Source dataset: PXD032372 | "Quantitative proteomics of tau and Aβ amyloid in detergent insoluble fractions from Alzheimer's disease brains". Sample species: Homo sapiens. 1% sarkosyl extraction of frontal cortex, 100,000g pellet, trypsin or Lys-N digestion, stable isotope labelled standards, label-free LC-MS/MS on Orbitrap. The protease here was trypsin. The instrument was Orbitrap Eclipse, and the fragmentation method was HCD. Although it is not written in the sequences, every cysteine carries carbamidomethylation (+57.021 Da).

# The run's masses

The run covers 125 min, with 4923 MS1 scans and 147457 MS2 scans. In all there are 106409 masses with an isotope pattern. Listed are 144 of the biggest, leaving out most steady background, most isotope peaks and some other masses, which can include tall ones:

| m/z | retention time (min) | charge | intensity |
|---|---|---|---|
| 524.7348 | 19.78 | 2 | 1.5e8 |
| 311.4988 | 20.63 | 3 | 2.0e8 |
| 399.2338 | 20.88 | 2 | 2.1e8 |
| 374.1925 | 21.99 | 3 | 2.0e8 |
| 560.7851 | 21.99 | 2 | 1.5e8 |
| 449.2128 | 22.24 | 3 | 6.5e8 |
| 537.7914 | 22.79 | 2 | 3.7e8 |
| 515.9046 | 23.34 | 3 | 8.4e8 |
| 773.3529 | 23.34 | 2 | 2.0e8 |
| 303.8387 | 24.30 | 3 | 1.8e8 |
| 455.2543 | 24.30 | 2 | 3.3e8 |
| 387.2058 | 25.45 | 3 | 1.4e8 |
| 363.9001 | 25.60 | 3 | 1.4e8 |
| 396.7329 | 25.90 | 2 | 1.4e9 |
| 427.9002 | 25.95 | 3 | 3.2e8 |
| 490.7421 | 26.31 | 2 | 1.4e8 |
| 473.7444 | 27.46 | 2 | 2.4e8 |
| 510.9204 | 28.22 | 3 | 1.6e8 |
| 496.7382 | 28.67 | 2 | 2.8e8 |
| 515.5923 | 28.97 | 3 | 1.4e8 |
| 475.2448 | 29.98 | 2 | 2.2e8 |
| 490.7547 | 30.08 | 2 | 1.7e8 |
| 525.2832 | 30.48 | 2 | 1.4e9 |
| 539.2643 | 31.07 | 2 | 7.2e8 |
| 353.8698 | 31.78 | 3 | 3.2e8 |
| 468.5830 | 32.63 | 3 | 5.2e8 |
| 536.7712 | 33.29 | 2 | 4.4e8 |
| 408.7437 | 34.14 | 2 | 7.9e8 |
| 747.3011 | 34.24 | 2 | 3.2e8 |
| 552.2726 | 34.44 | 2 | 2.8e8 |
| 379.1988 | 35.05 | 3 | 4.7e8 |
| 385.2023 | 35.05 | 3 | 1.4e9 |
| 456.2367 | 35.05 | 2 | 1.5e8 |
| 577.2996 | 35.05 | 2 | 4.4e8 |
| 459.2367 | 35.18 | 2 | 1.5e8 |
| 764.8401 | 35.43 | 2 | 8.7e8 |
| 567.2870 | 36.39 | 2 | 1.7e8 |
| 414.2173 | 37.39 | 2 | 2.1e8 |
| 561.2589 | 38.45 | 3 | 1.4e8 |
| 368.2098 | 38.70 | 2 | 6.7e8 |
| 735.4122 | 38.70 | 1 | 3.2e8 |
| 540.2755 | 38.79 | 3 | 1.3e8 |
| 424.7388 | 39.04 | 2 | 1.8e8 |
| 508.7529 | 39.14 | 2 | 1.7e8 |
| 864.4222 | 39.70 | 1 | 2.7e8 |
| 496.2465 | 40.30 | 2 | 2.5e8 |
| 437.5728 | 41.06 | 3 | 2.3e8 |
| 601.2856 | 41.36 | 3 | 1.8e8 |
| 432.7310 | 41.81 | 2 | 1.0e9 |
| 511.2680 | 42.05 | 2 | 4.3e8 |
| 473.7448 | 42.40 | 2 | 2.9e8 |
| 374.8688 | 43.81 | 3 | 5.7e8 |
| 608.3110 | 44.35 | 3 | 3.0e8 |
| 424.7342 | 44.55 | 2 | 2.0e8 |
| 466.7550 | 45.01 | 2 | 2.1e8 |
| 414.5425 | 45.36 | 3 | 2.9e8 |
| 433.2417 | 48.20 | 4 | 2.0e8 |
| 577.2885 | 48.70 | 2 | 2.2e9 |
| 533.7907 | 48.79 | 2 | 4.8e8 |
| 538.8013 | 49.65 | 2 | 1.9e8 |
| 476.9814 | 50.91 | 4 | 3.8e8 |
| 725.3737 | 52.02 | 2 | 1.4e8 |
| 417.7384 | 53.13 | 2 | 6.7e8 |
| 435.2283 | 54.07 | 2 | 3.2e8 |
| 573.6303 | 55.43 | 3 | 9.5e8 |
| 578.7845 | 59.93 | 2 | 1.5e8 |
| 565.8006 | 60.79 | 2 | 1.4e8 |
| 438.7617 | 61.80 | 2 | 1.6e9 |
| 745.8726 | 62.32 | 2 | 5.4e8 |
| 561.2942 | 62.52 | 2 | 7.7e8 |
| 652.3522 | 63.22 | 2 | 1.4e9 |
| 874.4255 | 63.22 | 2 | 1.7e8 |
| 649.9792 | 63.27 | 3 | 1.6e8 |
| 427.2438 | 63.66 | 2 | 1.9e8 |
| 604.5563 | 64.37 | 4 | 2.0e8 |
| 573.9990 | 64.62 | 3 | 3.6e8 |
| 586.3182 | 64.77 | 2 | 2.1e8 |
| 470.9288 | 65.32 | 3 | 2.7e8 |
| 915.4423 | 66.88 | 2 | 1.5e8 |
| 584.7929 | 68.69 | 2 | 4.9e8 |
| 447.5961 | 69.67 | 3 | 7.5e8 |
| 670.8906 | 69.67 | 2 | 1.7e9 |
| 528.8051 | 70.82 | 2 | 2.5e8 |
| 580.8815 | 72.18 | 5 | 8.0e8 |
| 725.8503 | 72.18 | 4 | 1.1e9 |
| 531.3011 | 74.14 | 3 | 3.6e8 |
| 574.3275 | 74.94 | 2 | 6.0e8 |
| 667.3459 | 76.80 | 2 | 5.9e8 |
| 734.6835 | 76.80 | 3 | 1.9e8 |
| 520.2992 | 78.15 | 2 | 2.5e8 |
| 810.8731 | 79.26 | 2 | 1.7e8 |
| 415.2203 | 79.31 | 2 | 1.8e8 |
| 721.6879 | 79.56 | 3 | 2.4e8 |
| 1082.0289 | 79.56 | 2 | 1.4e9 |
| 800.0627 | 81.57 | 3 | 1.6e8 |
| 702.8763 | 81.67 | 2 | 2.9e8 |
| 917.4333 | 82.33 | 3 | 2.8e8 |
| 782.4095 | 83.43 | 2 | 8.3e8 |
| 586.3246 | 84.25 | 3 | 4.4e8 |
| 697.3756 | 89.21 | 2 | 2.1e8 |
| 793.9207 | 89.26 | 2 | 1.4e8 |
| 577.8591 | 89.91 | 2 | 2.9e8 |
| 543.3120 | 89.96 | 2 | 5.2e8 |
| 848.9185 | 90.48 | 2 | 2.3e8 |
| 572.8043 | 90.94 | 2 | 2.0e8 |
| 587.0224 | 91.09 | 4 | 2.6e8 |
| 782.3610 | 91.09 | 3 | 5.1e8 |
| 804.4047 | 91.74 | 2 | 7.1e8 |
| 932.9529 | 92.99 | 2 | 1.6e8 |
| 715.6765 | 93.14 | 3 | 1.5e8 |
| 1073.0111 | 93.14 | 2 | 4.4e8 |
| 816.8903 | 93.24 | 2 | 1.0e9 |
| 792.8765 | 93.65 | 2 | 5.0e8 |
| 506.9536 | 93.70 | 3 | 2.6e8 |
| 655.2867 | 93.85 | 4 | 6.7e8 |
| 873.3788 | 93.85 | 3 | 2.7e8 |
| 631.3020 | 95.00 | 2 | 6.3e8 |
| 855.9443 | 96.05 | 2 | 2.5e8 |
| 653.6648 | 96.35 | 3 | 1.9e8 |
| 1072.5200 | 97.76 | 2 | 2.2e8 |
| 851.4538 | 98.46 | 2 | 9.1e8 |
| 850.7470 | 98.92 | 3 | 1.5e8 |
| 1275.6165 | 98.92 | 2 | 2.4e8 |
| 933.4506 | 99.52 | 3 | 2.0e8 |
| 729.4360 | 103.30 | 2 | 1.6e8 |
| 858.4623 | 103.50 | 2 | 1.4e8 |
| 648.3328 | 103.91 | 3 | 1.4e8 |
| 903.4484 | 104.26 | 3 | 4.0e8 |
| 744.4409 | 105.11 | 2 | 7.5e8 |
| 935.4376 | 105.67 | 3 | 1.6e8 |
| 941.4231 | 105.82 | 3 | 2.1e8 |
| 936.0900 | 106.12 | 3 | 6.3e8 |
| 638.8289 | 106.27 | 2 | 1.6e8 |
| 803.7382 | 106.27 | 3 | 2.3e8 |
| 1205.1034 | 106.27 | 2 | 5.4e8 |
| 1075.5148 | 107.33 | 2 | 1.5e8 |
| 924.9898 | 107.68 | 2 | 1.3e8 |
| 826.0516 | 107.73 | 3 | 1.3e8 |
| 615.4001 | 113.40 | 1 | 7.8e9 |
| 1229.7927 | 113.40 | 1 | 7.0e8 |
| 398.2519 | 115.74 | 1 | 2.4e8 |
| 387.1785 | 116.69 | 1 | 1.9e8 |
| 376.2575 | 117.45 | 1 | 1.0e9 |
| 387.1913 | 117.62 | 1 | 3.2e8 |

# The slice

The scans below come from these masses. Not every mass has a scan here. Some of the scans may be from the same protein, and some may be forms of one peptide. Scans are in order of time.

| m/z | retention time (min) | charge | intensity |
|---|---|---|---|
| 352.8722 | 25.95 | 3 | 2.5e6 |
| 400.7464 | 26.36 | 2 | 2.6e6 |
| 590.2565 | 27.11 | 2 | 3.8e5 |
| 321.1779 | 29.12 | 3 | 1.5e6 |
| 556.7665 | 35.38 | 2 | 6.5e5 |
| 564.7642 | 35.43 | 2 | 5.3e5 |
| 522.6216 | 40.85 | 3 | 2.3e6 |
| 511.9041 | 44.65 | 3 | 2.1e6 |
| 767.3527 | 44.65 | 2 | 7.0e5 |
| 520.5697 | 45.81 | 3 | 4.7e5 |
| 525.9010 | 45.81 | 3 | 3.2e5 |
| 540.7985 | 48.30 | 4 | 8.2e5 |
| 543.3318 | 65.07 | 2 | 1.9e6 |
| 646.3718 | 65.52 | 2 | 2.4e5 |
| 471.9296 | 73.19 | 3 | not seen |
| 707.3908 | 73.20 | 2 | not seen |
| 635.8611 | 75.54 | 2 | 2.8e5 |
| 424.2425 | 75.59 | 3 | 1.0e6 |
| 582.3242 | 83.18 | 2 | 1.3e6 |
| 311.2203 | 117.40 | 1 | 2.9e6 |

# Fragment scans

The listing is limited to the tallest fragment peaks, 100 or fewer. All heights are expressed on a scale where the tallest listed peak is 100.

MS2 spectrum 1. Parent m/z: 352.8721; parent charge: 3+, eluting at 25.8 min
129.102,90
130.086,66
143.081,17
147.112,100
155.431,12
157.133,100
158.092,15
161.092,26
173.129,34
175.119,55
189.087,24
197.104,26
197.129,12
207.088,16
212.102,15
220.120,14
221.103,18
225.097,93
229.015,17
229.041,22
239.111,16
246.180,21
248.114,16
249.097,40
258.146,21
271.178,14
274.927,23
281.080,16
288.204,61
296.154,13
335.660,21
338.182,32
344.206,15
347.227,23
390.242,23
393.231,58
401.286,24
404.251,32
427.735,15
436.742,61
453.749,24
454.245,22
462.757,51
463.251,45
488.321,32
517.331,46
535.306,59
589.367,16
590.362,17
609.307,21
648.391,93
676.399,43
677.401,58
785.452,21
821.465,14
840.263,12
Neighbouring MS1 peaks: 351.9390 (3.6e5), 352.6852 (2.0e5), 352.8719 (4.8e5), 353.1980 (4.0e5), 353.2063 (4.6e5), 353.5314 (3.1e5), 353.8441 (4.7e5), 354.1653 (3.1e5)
Plausible peptides:
  ALSHLSTTVK 0.99
From: Rap guanine nucleotide exchange factor 4 (RAPGEF4, Q8WZA2)
Interpreted peaks:
129.102 → y1-18
130.086 → y1-17
147.112 → y1
157.133 → a2
246.180 → y2
338.182 → int LSH
347.227 → y3
393.231 → y7(2+)
427.735 → y8-18(2+)
436.742 → y8(2+)
535.306 → y5
648.391 → y6
785.452 → y7

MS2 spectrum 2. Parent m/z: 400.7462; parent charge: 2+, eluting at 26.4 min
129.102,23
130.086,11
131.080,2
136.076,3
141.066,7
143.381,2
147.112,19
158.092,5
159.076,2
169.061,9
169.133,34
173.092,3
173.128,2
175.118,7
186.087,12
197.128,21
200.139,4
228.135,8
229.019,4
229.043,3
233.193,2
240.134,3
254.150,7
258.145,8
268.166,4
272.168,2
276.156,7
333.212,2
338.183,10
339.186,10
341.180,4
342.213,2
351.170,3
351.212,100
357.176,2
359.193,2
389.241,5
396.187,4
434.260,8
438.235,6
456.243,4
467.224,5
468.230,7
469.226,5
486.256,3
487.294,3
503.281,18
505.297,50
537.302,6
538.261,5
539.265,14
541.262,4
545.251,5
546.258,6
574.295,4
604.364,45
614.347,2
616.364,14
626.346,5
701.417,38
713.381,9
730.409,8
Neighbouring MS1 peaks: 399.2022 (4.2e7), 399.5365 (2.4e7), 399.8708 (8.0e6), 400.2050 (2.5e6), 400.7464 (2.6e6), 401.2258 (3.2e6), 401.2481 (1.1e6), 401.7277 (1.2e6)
Plausible peptides:
  VPVATSVK 0.99
From: Rap guanine nucleotide exchange factor 4 (RAPGEF4, Q8WZA2)
Interpreted peaks:
129.102 → y1-18
130.086 → y1-17
147.112 → y1
169.133 → a2
173.092 → int AT
197.128 → b2
268.166 → int PVA
333.212 → y3
351.212 → y7(2+)
359.193 → int VATS
434.260 → y4
456.243 → int PVATS
505.297 → y5
537.302 → b6-18
604.364 → y6
701.417 → y7

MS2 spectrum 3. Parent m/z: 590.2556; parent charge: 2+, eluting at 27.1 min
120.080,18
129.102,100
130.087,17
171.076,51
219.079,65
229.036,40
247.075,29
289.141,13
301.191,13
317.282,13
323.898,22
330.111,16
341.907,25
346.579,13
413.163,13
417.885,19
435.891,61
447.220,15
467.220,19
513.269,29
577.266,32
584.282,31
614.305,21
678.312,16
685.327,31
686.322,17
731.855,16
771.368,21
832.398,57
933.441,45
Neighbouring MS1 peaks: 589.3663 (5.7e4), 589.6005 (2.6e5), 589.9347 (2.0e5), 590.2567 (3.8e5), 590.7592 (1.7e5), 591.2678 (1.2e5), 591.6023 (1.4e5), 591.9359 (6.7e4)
Plausible peptides:
  DMTFTHEGNK 0.99
From: Rap guanine nucleotide exchange factor 4 (RAPGEF4, Q8WZA2)
Interpreted peaks:
120.080 → imm. F
129.102 → y1-18
130.087 → y1-17
219.079 → a2
247.075 → b2
330.111 → b3-18
447.220 → y4
467.220 → y8(2+)
584.282 → y5
685.327 → y6
832.398 → y7
933.441 → y8

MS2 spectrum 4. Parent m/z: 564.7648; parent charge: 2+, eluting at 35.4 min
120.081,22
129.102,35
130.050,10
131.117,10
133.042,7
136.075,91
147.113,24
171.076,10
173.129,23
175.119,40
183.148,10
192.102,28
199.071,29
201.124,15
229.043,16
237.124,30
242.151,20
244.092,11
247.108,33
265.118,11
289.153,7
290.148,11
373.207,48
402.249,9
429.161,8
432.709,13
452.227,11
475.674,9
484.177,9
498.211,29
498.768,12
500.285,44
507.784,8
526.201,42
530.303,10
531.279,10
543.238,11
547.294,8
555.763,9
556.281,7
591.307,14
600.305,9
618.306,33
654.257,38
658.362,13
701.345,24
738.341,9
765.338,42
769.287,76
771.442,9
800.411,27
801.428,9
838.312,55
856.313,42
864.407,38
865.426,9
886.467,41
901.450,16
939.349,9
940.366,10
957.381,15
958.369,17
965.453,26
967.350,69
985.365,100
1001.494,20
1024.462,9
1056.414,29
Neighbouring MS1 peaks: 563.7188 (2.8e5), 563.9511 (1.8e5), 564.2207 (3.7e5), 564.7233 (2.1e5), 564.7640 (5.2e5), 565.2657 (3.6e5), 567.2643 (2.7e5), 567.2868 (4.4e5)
Plausible peptides:
  YTVM[Oxidation]SGTPEK 0.99
From: Rap guanine nucleotide exchange factor 4 (RAPGEF4, Q8WZA2) (or a close relative)
Interpreted peaks:
129.102 → y1-18
136.075 → imm. Y
147.113 → y1
237.124 → a2
247.108 → b2-18
265.118 → b2
373.207 → y3
432.709 → y8(2+)
531.279 → y5
555.763 → precursor-18(2+)
600.305 → y6-18
618.306 → y6
701.345 → y7-64
765.338 → y7
800.411 → y8-64
864.407 → y8
965.453 → y9

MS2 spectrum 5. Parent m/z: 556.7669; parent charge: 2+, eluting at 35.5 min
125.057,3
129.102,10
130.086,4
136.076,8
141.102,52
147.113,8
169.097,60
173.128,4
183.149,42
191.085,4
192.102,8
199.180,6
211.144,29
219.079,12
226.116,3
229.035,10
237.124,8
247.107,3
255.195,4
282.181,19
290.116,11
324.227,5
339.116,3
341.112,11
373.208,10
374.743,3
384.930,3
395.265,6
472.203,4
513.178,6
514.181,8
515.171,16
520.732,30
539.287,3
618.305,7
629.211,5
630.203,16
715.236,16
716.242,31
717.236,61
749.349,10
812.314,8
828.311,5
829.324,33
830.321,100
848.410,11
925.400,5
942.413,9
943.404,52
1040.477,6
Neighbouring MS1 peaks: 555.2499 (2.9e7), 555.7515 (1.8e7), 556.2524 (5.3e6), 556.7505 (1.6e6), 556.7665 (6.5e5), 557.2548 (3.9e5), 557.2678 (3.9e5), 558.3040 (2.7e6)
Relative to scan 4, this peptide measures about 16.00 Da lighter. Recurring here: that scan's y1, y3 and y6. Moved by the same mass: that scan's y7 to 749.349, y8 to 848.410.
Plausible peptides:
  YTVMSGTPEK 0.90
From: Rap guanine nucleotide exchange factor 4 (RAPGEF4, Q8WZA2) (or a close relative)
Interpreted peaks:
129.102 → y1-18
130.086 → y1-17
136.076 → imm. Y
147.113 → y1
237.124 → a2
247.107 → b2-18
373.208 → y3
618.305 → y6
749.349 → y7
848.410 → y8

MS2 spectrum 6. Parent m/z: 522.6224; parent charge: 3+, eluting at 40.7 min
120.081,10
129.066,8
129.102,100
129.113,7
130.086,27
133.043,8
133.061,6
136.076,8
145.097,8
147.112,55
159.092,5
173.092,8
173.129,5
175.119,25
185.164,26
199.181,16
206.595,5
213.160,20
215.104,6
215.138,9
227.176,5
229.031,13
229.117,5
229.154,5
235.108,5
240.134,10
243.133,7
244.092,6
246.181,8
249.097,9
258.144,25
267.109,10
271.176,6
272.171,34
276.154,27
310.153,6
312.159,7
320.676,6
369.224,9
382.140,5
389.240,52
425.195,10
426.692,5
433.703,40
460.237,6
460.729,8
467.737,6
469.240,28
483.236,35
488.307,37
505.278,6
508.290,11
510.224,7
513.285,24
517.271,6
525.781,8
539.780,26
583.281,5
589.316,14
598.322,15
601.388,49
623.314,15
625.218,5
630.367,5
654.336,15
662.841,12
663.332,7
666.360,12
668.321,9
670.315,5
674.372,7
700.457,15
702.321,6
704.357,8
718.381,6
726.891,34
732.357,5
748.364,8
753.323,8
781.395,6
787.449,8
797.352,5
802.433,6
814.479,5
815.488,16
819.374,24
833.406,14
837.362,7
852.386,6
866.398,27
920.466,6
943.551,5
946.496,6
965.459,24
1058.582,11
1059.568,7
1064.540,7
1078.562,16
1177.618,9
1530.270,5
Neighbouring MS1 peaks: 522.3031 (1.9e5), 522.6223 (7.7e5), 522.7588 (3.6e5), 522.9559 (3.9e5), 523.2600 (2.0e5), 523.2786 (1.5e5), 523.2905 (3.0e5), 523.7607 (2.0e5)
Plausible peptides:
  LKEHDQDVLVLEK 0.99
From: Rap guanine nucleotide exchange factor 4 (RAPGEF4, Q8WZA2)
Interpreted peaks:
129.102 → y1-18
130.086 → y1-17
147.112 → y1
185.164 → int VL-28
213.160 → int VL
215.104 → int DV
215.138 → int LE-28
243.133 → int LE
244.092 → int DQ
249.097 → int EH-18
258.144 → y2-18
267.109 → int EH
276.154 → y2
312.159 → b5(2+)
389.240 → y3
425.195 → b7-17(2+)
433.703 → b7(2+)
483.236 → b8(2+)
488.307 → y4
508.290 → b4
539.780 → b9(2+)
589.316 → b10(2+)
598.322 → y10(2+)
601.388 → y5
623.314 → b5
654.336 → y11-17(2+)
662.841 → y11(2+)
700.457 → y6
718.381 → y12-17(2+)
726.891 → y12(2+)
815.488 → y7
866.398 → b7
943.551 → y8
965.459 → b8
1058.582 → y9
1078.562 → b9
1177.618 → b10

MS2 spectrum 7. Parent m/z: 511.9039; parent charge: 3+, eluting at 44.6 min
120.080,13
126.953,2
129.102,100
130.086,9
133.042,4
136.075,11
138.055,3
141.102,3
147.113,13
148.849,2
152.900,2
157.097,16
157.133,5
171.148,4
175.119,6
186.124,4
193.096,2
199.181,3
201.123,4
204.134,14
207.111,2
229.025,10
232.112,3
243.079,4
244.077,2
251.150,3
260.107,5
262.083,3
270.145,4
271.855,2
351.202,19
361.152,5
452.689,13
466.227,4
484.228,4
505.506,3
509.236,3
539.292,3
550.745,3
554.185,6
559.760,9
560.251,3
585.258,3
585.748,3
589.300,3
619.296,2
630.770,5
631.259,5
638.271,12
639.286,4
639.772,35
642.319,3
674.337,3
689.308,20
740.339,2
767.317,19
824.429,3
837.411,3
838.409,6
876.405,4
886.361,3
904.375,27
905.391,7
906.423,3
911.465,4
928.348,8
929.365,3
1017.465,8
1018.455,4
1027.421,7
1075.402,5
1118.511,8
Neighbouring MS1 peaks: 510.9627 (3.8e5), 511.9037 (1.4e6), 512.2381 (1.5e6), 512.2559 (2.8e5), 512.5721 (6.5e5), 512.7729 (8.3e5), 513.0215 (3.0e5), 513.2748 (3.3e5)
Plausible peptides:
  GVVCTLHEGDDFGK 0.99
From: Rap guanine nucleotide exchange factor 4 (RAPGEF4, Q8WZA2)
Interpreted peaks:
120.080 → imm. F
129.102 → a2
130.086 → y1-17
133.042 → imm. C(cam)
147.113 → y1
157.097 → b2
186.124 → y2-18
204.134 → y2
232.112 → int VC-28
251.150 → int LH
260.107 → int VC
262.083 → int CT
351.202 → y3
361.152 → int VCT
452.689 → y8(2+)
466.227 → y4
509.236 → y9(2+)
550.745 → y10-18(2+)
559.760 → y10(2+)
630.770 → y11-18(2+)
631.259 → y11-17(2+)
638.271 → y6
639.772 → y11(2+)
689.308 → y12(2+)
767.317 → y7
886.361 → y8-18
904.375 → y8
1017.465 → y9
1118.511 → y10

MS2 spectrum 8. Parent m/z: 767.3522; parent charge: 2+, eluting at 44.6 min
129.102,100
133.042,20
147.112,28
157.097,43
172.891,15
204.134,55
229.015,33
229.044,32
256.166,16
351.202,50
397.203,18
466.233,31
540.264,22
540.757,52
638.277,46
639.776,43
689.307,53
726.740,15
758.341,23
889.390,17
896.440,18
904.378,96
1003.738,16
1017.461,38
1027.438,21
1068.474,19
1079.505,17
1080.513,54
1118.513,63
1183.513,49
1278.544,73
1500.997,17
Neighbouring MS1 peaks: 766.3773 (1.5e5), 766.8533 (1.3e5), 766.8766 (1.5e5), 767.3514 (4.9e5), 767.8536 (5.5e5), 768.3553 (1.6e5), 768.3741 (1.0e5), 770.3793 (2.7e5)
Same neutral mass as scan 7, in a different charge state and at about the same time. The peaks in common include that scan's y3, y4, y6, y8, y9, y10, y11(2+) and y12(2+).
Plausible peptides:
  GVVCTLHEGDDFGK 0.99
From: Rap guanine nucleotide exchange factor 4 (RAPGEF4, Q8WZA2)
Interpreted peaks:
129.102 → a2
133.042 → imm. C(cam)
147.112 → y1
157.097 → b2
204.134 → y2
256.166 → b3
351.202 → y3
466.233 → y4
638.277 → y6
639.776 → y11(2+)
689.307 → y12(2+)
758.341 → precursor-18(2+)
896.440 → b8
904.378 → y8
1017.461 → y9
1068.474 → b10
1118.513 → y10
1183.513 → b11
1278.544 → y11

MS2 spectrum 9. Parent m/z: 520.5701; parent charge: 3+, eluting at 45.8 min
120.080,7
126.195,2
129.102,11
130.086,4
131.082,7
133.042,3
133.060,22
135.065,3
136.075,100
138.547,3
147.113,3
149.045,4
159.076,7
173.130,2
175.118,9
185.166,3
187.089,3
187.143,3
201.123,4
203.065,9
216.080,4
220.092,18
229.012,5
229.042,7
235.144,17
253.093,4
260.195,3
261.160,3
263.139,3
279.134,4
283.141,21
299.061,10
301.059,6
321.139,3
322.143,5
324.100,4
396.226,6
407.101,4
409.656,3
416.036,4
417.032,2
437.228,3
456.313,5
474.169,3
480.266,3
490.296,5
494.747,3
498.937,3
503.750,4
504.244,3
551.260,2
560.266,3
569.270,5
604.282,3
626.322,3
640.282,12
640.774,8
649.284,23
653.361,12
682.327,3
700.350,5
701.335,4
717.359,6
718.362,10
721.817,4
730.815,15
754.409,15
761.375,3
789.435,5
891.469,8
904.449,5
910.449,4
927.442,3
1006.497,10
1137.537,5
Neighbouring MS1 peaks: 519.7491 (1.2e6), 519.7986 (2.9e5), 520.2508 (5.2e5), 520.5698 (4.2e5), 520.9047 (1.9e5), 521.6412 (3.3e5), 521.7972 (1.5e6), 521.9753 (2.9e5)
Plausible peptides:
  VYCMDHTYTTIR 0.99
From: Rap guanine nucleotide exchange factor 4 (RAPGEF4, Q8WZA2)
Interpreted peaks:
133.042 → imm. C(cam)
136.075 → imm. Y
175.118 → y1
235.144 → a2
253.093 → int DH
263.139 → b2
324.100 → int YC
437.228 → y7-18(2+)
490.296 → y4
494.747 → y8-18(2+)
503.750 → y8(2+)
560.266 → y9-18(2+)
569.270 → y9(2+)
640.282 → y10-18(2+)
640.774 → y10-17(2+)
649.284 → y10(2+)
653.361 → y5
721.817 → y11-18(2+)
730.815 → y11(2+)
754.409 → y6
891.469 → y7
1006.497 → y8
1137.537 → y9

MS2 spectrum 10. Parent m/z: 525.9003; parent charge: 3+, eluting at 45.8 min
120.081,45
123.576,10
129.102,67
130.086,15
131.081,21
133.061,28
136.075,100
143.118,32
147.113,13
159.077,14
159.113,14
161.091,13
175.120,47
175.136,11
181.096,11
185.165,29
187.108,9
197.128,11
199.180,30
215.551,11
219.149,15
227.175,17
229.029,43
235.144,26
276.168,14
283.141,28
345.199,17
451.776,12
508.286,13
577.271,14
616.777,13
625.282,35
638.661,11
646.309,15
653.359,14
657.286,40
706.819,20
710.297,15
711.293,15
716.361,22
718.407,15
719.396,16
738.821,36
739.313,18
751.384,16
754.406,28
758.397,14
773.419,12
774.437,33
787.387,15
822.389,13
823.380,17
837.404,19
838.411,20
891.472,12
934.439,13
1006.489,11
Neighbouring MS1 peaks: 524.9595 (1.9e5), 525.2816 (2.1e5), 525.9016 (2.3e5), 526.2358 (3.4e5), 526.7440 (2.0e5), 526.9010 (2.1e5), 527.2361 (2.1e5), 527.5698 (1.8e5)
Compared with scan 9, the neutral mass is about 15.99 Da heavier. Shared peaks include that scan's y1, y5, y6, y7 and y8. Moved by the same mass, divided by the ion's charge: scan 9's y9(2+) to 577.271, y10(2+) to 657.286, y11(2+) to 738.821.
Plausible peptides:
  VYCM[Oxidation]DHTYTTIR 0.99
From: Rap guanine nucleotide exchange factor 4 (RAPGEF4, Q8WZA2)
Interpreted peaks:
136.075 → imm. Y
175.120 → y1
235.144 → a2
577.271 → y9(2+)
653.359 → y5
657.286 → y10(2+)
706.819 → y11-64(2+)
738.821 → y11(2+)
754.406 → y6
891.472 → y7
1006.489 → y8

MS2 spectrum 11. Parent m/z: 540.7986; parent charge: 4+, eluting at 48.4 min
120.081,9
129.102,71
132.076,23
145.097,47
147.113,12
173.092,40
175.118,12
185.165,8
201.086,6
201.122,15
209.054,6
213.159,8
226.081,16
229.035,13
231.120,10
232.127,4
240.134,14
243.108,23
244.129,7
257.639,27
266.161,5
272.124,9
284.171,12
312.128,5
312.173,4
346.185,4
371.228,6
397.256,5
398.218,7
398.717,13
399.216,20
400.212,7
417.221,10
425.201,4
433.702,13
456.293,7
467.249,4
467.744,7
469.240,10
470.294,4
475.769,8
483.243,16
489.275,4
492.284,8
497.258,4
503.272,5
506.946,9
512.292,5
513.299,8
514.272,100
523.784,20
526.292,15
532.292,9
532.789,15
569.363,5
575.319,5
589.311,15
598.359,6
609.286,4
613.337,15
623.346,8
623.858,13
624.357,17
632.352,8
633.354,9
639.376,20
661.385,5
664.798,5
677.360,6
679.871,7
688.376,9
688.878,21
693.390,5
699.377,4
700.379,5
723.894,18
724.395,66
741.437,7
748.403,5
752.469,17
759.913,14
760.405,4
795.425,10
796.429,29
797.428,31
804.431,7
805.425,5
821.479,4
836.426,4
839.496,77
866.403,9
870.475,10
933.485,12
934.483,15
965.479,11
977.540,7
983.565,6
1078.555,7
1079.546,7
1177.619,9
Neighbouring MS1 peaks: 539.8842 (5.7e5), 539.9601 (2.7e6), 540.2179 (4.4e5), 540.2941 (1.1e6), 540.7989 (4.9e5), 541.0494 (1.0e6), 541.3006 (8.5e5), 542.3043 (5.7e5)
Compared with scan 6, the neutral mass is about 594.32 Da heavier. Recurring here: scan 6's b7, b7(2+), b8, b8(2+), b9, b10 and b10(2+). Moved by the same mass: that scan's y1 to 741.437 (y7 here), y2 to 870.475 (y8 here), y3 to 983.565 (y9 here).
Plausible peptides:
  LKEHDQDVLVLEKVPAGNR 0.99
From: Rap guanine nucleotide exchange factor 4 (RAPGEF4, Q8WZA2)
Interpreted peaks:
175.118 → y1
243.108 → int AGN
257.639 → y5(2+)
346.185 → y3
371.228 → b3
417.221 → y4
433.702 → b7(2+)
470.294 → int VLEK
483.243 → b8(2+)
492.284 → y9(2+)
513.299 → y14(3+)
514.272 → y5
589.311 → b10(2+)
598.359 → y11(2+)
613.337 → y6
639.376 → y12-17(2+)
741.437 → y7
866.403 → b7
870.475 → y8
965.479 → b8
983.565 → y9
1078.555 → b9
1177.619 → b10

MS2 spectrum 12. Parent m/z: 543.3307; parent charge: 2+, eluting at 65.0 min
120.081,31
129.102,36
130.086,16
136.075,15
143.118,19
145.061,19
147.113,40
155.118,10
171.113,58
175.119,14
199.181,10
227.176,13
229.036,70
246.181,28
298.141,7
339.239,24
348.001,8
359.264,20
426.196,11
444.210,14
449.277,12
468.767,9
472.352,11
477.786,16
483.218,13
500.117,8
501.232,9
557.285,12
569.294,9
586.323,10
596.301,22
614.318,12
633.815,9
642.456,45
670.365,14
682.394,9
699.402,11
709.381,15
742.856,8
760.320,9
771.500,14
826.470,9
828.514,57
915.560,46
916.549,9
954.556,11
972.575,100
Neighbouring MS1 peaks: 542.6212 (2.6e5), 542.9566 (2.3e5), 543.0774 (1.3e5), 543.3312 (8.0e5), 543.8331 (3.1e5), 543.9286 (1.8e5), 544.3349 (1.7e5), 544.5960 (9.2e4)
Plausible peptides:
  LGSGEGLIIVK 0.99
From: Rap guanine nucleotide exchange factor 4 (RAPGEF4, Q8WZA2)
Interpreted peaks:
129.102 → y1-18
130.086 → y1-17
143.118 → a2
145.061 → int GS
147.113 → y1
171.113 → b2
199.181 → int LI-28
227.176 → int LI
246.181 → y2
359.264 → y3
426.196 → b5-18
444.210 → b5
449.277 → y9-18(2+)
472.352 → y4
477.786 → y10-18(2+)
483.218 → b6-18
501.232 → b6
586.323 → a7
596.301 → b7-18
614.318 → b7
642.456 → y6
709.381 → b8-18
771.500 → y7
828.514 → y8
915.560 → y9
954.556 → y10-18
972.575 → y10

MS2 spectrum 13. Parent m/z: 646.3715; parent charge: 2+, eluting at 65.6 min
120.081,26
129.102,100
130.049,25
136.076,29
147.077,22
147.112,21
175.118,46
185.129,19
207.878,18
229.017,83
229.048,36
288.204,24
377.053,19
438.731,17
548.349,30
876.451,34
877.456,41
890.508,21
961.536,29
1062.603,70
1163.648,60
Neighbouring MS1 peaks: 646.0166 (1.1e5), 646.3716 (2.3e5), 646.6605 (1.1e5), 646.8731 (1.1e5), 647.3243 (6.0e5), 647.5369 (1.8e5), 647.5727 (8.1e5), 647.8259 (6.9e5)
Plausible peptides:
  KTTANLDLFLR 0.99
From: Rap guanine nucleotide exchange factor 4 (RAPGEF4, Q8WZA2)
Interpreted peaks:
120.081 → imm. F
175.118 → y1
288.204 → y2
548.349 → y4
890.508 → y7
961.536 → y8
1062.603 → y9
1163.648 → y10

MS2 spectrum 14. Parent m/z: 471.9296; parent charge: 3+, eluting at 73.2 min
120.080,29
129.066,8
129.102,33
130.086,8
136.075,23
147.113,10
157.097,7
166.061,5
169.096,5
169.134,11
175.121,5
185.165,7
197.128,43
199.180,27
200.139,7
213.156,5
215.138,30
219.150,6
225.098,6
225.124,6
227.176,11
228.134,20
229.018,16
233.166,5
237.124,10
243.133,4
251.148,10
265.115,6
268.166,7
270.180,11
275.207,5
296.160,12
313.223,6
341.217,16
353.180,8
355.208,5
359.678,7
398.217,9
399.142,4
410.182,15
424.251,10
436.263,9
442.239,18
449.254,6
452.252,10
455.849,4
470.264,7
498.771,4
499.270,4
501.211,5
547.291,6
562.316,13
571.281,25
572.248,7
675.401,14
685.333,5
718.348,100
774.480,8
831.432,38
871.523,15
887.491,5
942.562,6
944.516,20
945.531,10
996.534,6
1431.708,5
Plausible peptides:
  ELAGVLIFESHAK 0.99
From: Rap guanine nucleotide exchange factor 4 (RAPGEF4, Q8WZA2)
Interpreted peaks:
120.080 → imm. F
129.066 → int AG
129.102 → y1-18
130.086 → y1-17
147.113 → y1
157.097 → int GV
199.180 → int LI-28
200.139 → y2-18
215.138 → a2
225.098 → int SH
225.124 → b2-18
227.176 → int LI
228.134 → int AGV
243.133 → b2
270.180 → int GVL
296.160 → b3-18
341.217 → int LAGV
353.180 → b4-18
355.208 → y3
359.678 → y6(2+)
442.239 → y4
452.252 → b5-18
571.281 → y5
718.348 → y6
831.432 → y7
944.516 → y8

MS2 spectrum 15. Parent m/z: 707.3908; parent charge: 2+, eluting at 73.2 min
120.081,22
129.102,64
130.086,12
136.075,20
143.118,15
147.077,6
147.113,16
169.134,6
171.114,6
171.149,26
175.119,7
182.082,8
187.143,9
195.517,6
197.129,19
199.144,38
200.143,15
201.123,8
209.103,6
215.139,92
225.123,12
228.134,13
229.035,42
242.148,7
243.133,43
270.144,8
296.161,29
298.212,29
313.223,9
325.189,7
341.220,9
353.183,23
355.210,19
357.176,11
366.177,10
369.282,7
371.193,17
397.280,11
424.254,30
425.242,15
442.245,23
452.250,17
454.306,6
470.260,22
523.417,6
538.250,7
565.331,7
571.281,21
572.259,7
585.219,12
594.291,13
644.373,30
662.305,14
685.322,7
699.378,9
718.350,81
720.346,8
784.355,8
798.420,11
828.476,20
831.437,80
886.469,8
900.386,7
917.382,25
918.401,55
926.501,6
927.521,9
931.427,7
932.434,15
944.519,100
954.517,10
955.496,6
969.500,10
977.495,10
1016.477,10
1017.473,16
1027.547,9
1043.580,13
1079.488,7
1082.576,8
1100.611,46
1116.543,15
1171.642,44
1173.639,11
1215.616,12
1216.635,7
The same neutral mass as scan 14, in a different charge state and at about the same time. The peaks in common include scan 14's b2, y1, y3, y4, y5, y6, y7 and y8.
Plausible peptides:
  ELAGVLIFESHAK 0.99
From: Rap guanine nucleotide exchange factor 4 (RAPGEF4, Q8WZA2)
Interpreted peaks:
120.081 → imm. F
129.102 → y1-18
130.086 → y1-17
147.113 → y1
201.123 → y2-17
209.103 → int HA
215.139 → a2
225.123 → b2-18
228.134 → int AGV
242.148 → int LAG
243.133 → b2
296.161 → b3-18
341.220 → int LAGV
353.183 → b4-18
355.210 → y3
371.193 → b4
442.245 → y4
452.250 → b5-18
470.260 → b5
565.331 → b6-18
571.281 → y5
718.350 → y6
831.437 → y7
926.501 → y8-18
944.519 → y8
954.517 → b9-18
1043.580 → y9
1100.611 → y10
1171.642 → y11

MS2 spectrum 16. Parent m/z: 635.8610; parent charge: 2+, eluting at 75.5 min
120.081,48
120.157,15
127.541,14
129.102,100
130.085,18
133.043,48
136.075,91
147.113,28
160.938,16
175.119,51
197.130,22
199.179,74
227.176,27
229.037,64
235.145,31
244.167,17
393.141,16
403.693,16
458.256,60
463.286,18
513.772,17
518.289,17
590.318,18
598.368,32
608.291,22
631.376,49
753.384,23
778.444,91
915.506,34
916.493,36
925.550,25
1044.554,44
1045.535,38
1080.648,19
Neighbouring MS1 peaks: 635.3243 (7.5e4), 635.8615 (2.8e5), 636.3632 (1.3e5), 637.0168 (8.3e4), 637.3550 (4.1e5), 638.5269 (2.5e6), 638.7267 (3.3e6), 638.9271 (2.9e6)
Plausible peptides:
  ILEHFLETIR 0.99
From: Rap guanine nucleotide exchange factor 4 (RAPGEF4, Q8WZA2)
Interpreted peaks:
120.081 → imm. F
175.119 → y1
199.179 → a2
227.176 → b2
458.256 → y7(2+)
513.772 → y8-18(2+)
518.289 → y4
631.376 → y5
778.444 → y6
915.506 → y7
1044.554 → y8

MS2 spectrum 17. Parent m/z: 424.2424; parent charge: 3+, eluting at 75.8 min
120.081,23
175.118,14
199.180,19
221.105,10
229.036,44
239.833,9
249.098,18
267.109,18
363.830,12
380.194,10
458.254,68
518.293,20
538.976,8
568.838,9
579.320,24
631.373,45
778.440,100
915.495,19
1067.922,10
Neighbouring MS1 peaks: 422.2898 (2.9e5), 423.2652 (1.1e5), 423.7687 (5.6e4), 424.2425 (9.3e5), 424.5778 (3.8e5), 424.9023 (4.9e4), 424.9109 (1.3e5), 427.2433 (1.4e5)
Same neutral mass as scan 16, in a different charge state and at about the same time. Recurring here: that scan's y1, y4, y5, y6, y7 and y7(2+).
Plausible peptides:
  ILEHFLETIR 0.99
From: Rap guanine nucleotide exchange factor 4 (RAPGEF4, Q8WZA2)
Interpreted peaks:
120.081 → imm. F
175.118 → y1
199.180 → a2
249.098 → int EH-18
267.109 → int EH
380.194 → int LEH
458.254 → y7(2+)
518.293 → y4
579.320 → y9(2+)
631.373 → y5
778.440 → y6
915.495 → y7

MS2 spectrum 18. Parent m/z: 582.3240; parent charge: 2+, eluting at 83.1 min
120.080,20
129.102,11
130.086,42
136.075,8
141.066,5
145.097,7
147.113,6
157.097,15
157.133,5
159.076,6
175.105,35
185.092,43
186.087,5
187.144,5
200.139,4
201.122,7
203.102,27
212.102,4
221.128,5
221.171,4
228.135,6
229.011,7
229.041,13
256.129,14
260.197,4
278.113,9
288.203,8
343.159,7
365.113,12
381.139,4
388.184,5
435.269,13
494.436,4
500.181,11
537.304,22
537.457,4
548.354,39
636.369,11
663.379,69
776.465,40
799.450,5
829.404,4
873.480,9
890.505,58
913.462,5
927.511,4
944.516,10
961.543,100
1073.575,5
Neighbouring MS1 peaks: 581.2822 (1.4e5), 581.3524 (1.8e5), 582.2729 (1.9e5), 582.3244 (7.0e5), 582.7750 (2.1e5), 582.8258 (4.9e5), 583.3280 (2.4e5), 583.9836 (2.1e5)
Against scan 13, this peptide measures about 128.10 Da lighter. The peaks in common include that scan's y2, y4, y7 and y8.
Plausible peptides:
  TTANLDLFLR 0.99
From: Rap guanine nucleotide exchange factor 4 (RAPGEF4, Q8WZA2)
Interpreted peaks:
120.080 → imm. F
175.105 → a2
185.092 → b2-18
186.087 → int AN
200.139 → int NL-28
203.102 → b2
228.135 → int NL
256.129 → b3-18
288.203 → y2
343.159 → int NLD
388.184 → b4
435.269 → y3
548.354 → y4
663.379 → y5
776.465 → y6
873.480 → y7-17
890.505 → y7
944.516 → y8-17
961.543 → y8

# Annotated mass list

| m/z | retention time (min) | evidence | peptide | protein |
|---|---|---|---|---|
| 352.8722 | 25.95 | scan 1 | ALSHLSTTVK | RAPGEF4 |
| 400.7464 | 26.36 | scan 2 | VPVATSVK | RAPGEF4 |
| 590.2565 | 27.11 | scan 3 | DMTFTHEGNK | RAPGEF4 |
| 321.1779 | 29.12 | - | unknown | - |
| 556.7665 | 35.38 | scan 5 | YTVMSGTPEK | RAPGEF4 (or a close relative) |
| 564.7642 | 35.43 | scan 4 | YTVM[Oxidation]SGTPEK | RAPGEF4 (or a close relative) |
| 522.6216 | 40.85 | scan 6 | LKEHDQDVLVLEK | RAPGEF4 |
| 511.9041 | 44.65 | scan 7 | GVVCTLHEGDDFGK | RAPGEF4 |
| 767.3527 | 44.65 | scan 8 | GVVCTLHEGDDFGK | RAPGEF4 |
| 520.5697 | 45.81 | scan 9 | VYCMDHTYTTIR | RAPGEF4 |
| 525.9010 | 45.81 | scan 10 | VYCM[Oxidation]DHTYTTIR | RAPGEF4 |
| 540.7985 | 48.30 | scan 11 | LKEHDQDVLVLEKVPAGNR | RAPGEF4 |
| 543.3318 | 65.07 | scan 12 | LGSGEGLIIVK | RAPGEF4 |
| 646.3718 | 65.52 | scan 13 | KTTANLDLFLR | RAPGEF4 |
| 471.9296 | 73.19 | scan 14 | ELAGVLIFESHAK | RAPGEF4 |
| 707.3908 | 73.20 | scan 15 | ELAGVLIFESHAK | RAPGEF4 |
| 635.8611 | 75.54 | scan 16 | ILEHFLETIR | RAPGEF4 |
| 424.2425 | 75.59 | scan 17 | ILEHFLETIR | RAPGEF4 |
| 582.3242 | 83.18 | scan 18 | TTANLDLFLR | RAPGEF4 |
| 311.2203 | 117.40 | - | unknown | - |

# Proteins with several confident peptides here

- Scans 1, 2, 3, 4, 5, 6, 7, 8, 9, 10, 11, 12, 13, 14, 15, 16, 17 and 18: 13 peptides of Rap guanine nucleotide exchange factor 4 (RAPGEF4, Q8WZA2). These scans cover residues 356-365, 367-379, 410-423, 467-485, 498-517, 674-693, 703-713, 808-818 and 930-939 of its 1011 residues. 1 of the peptides could also come from a close relative.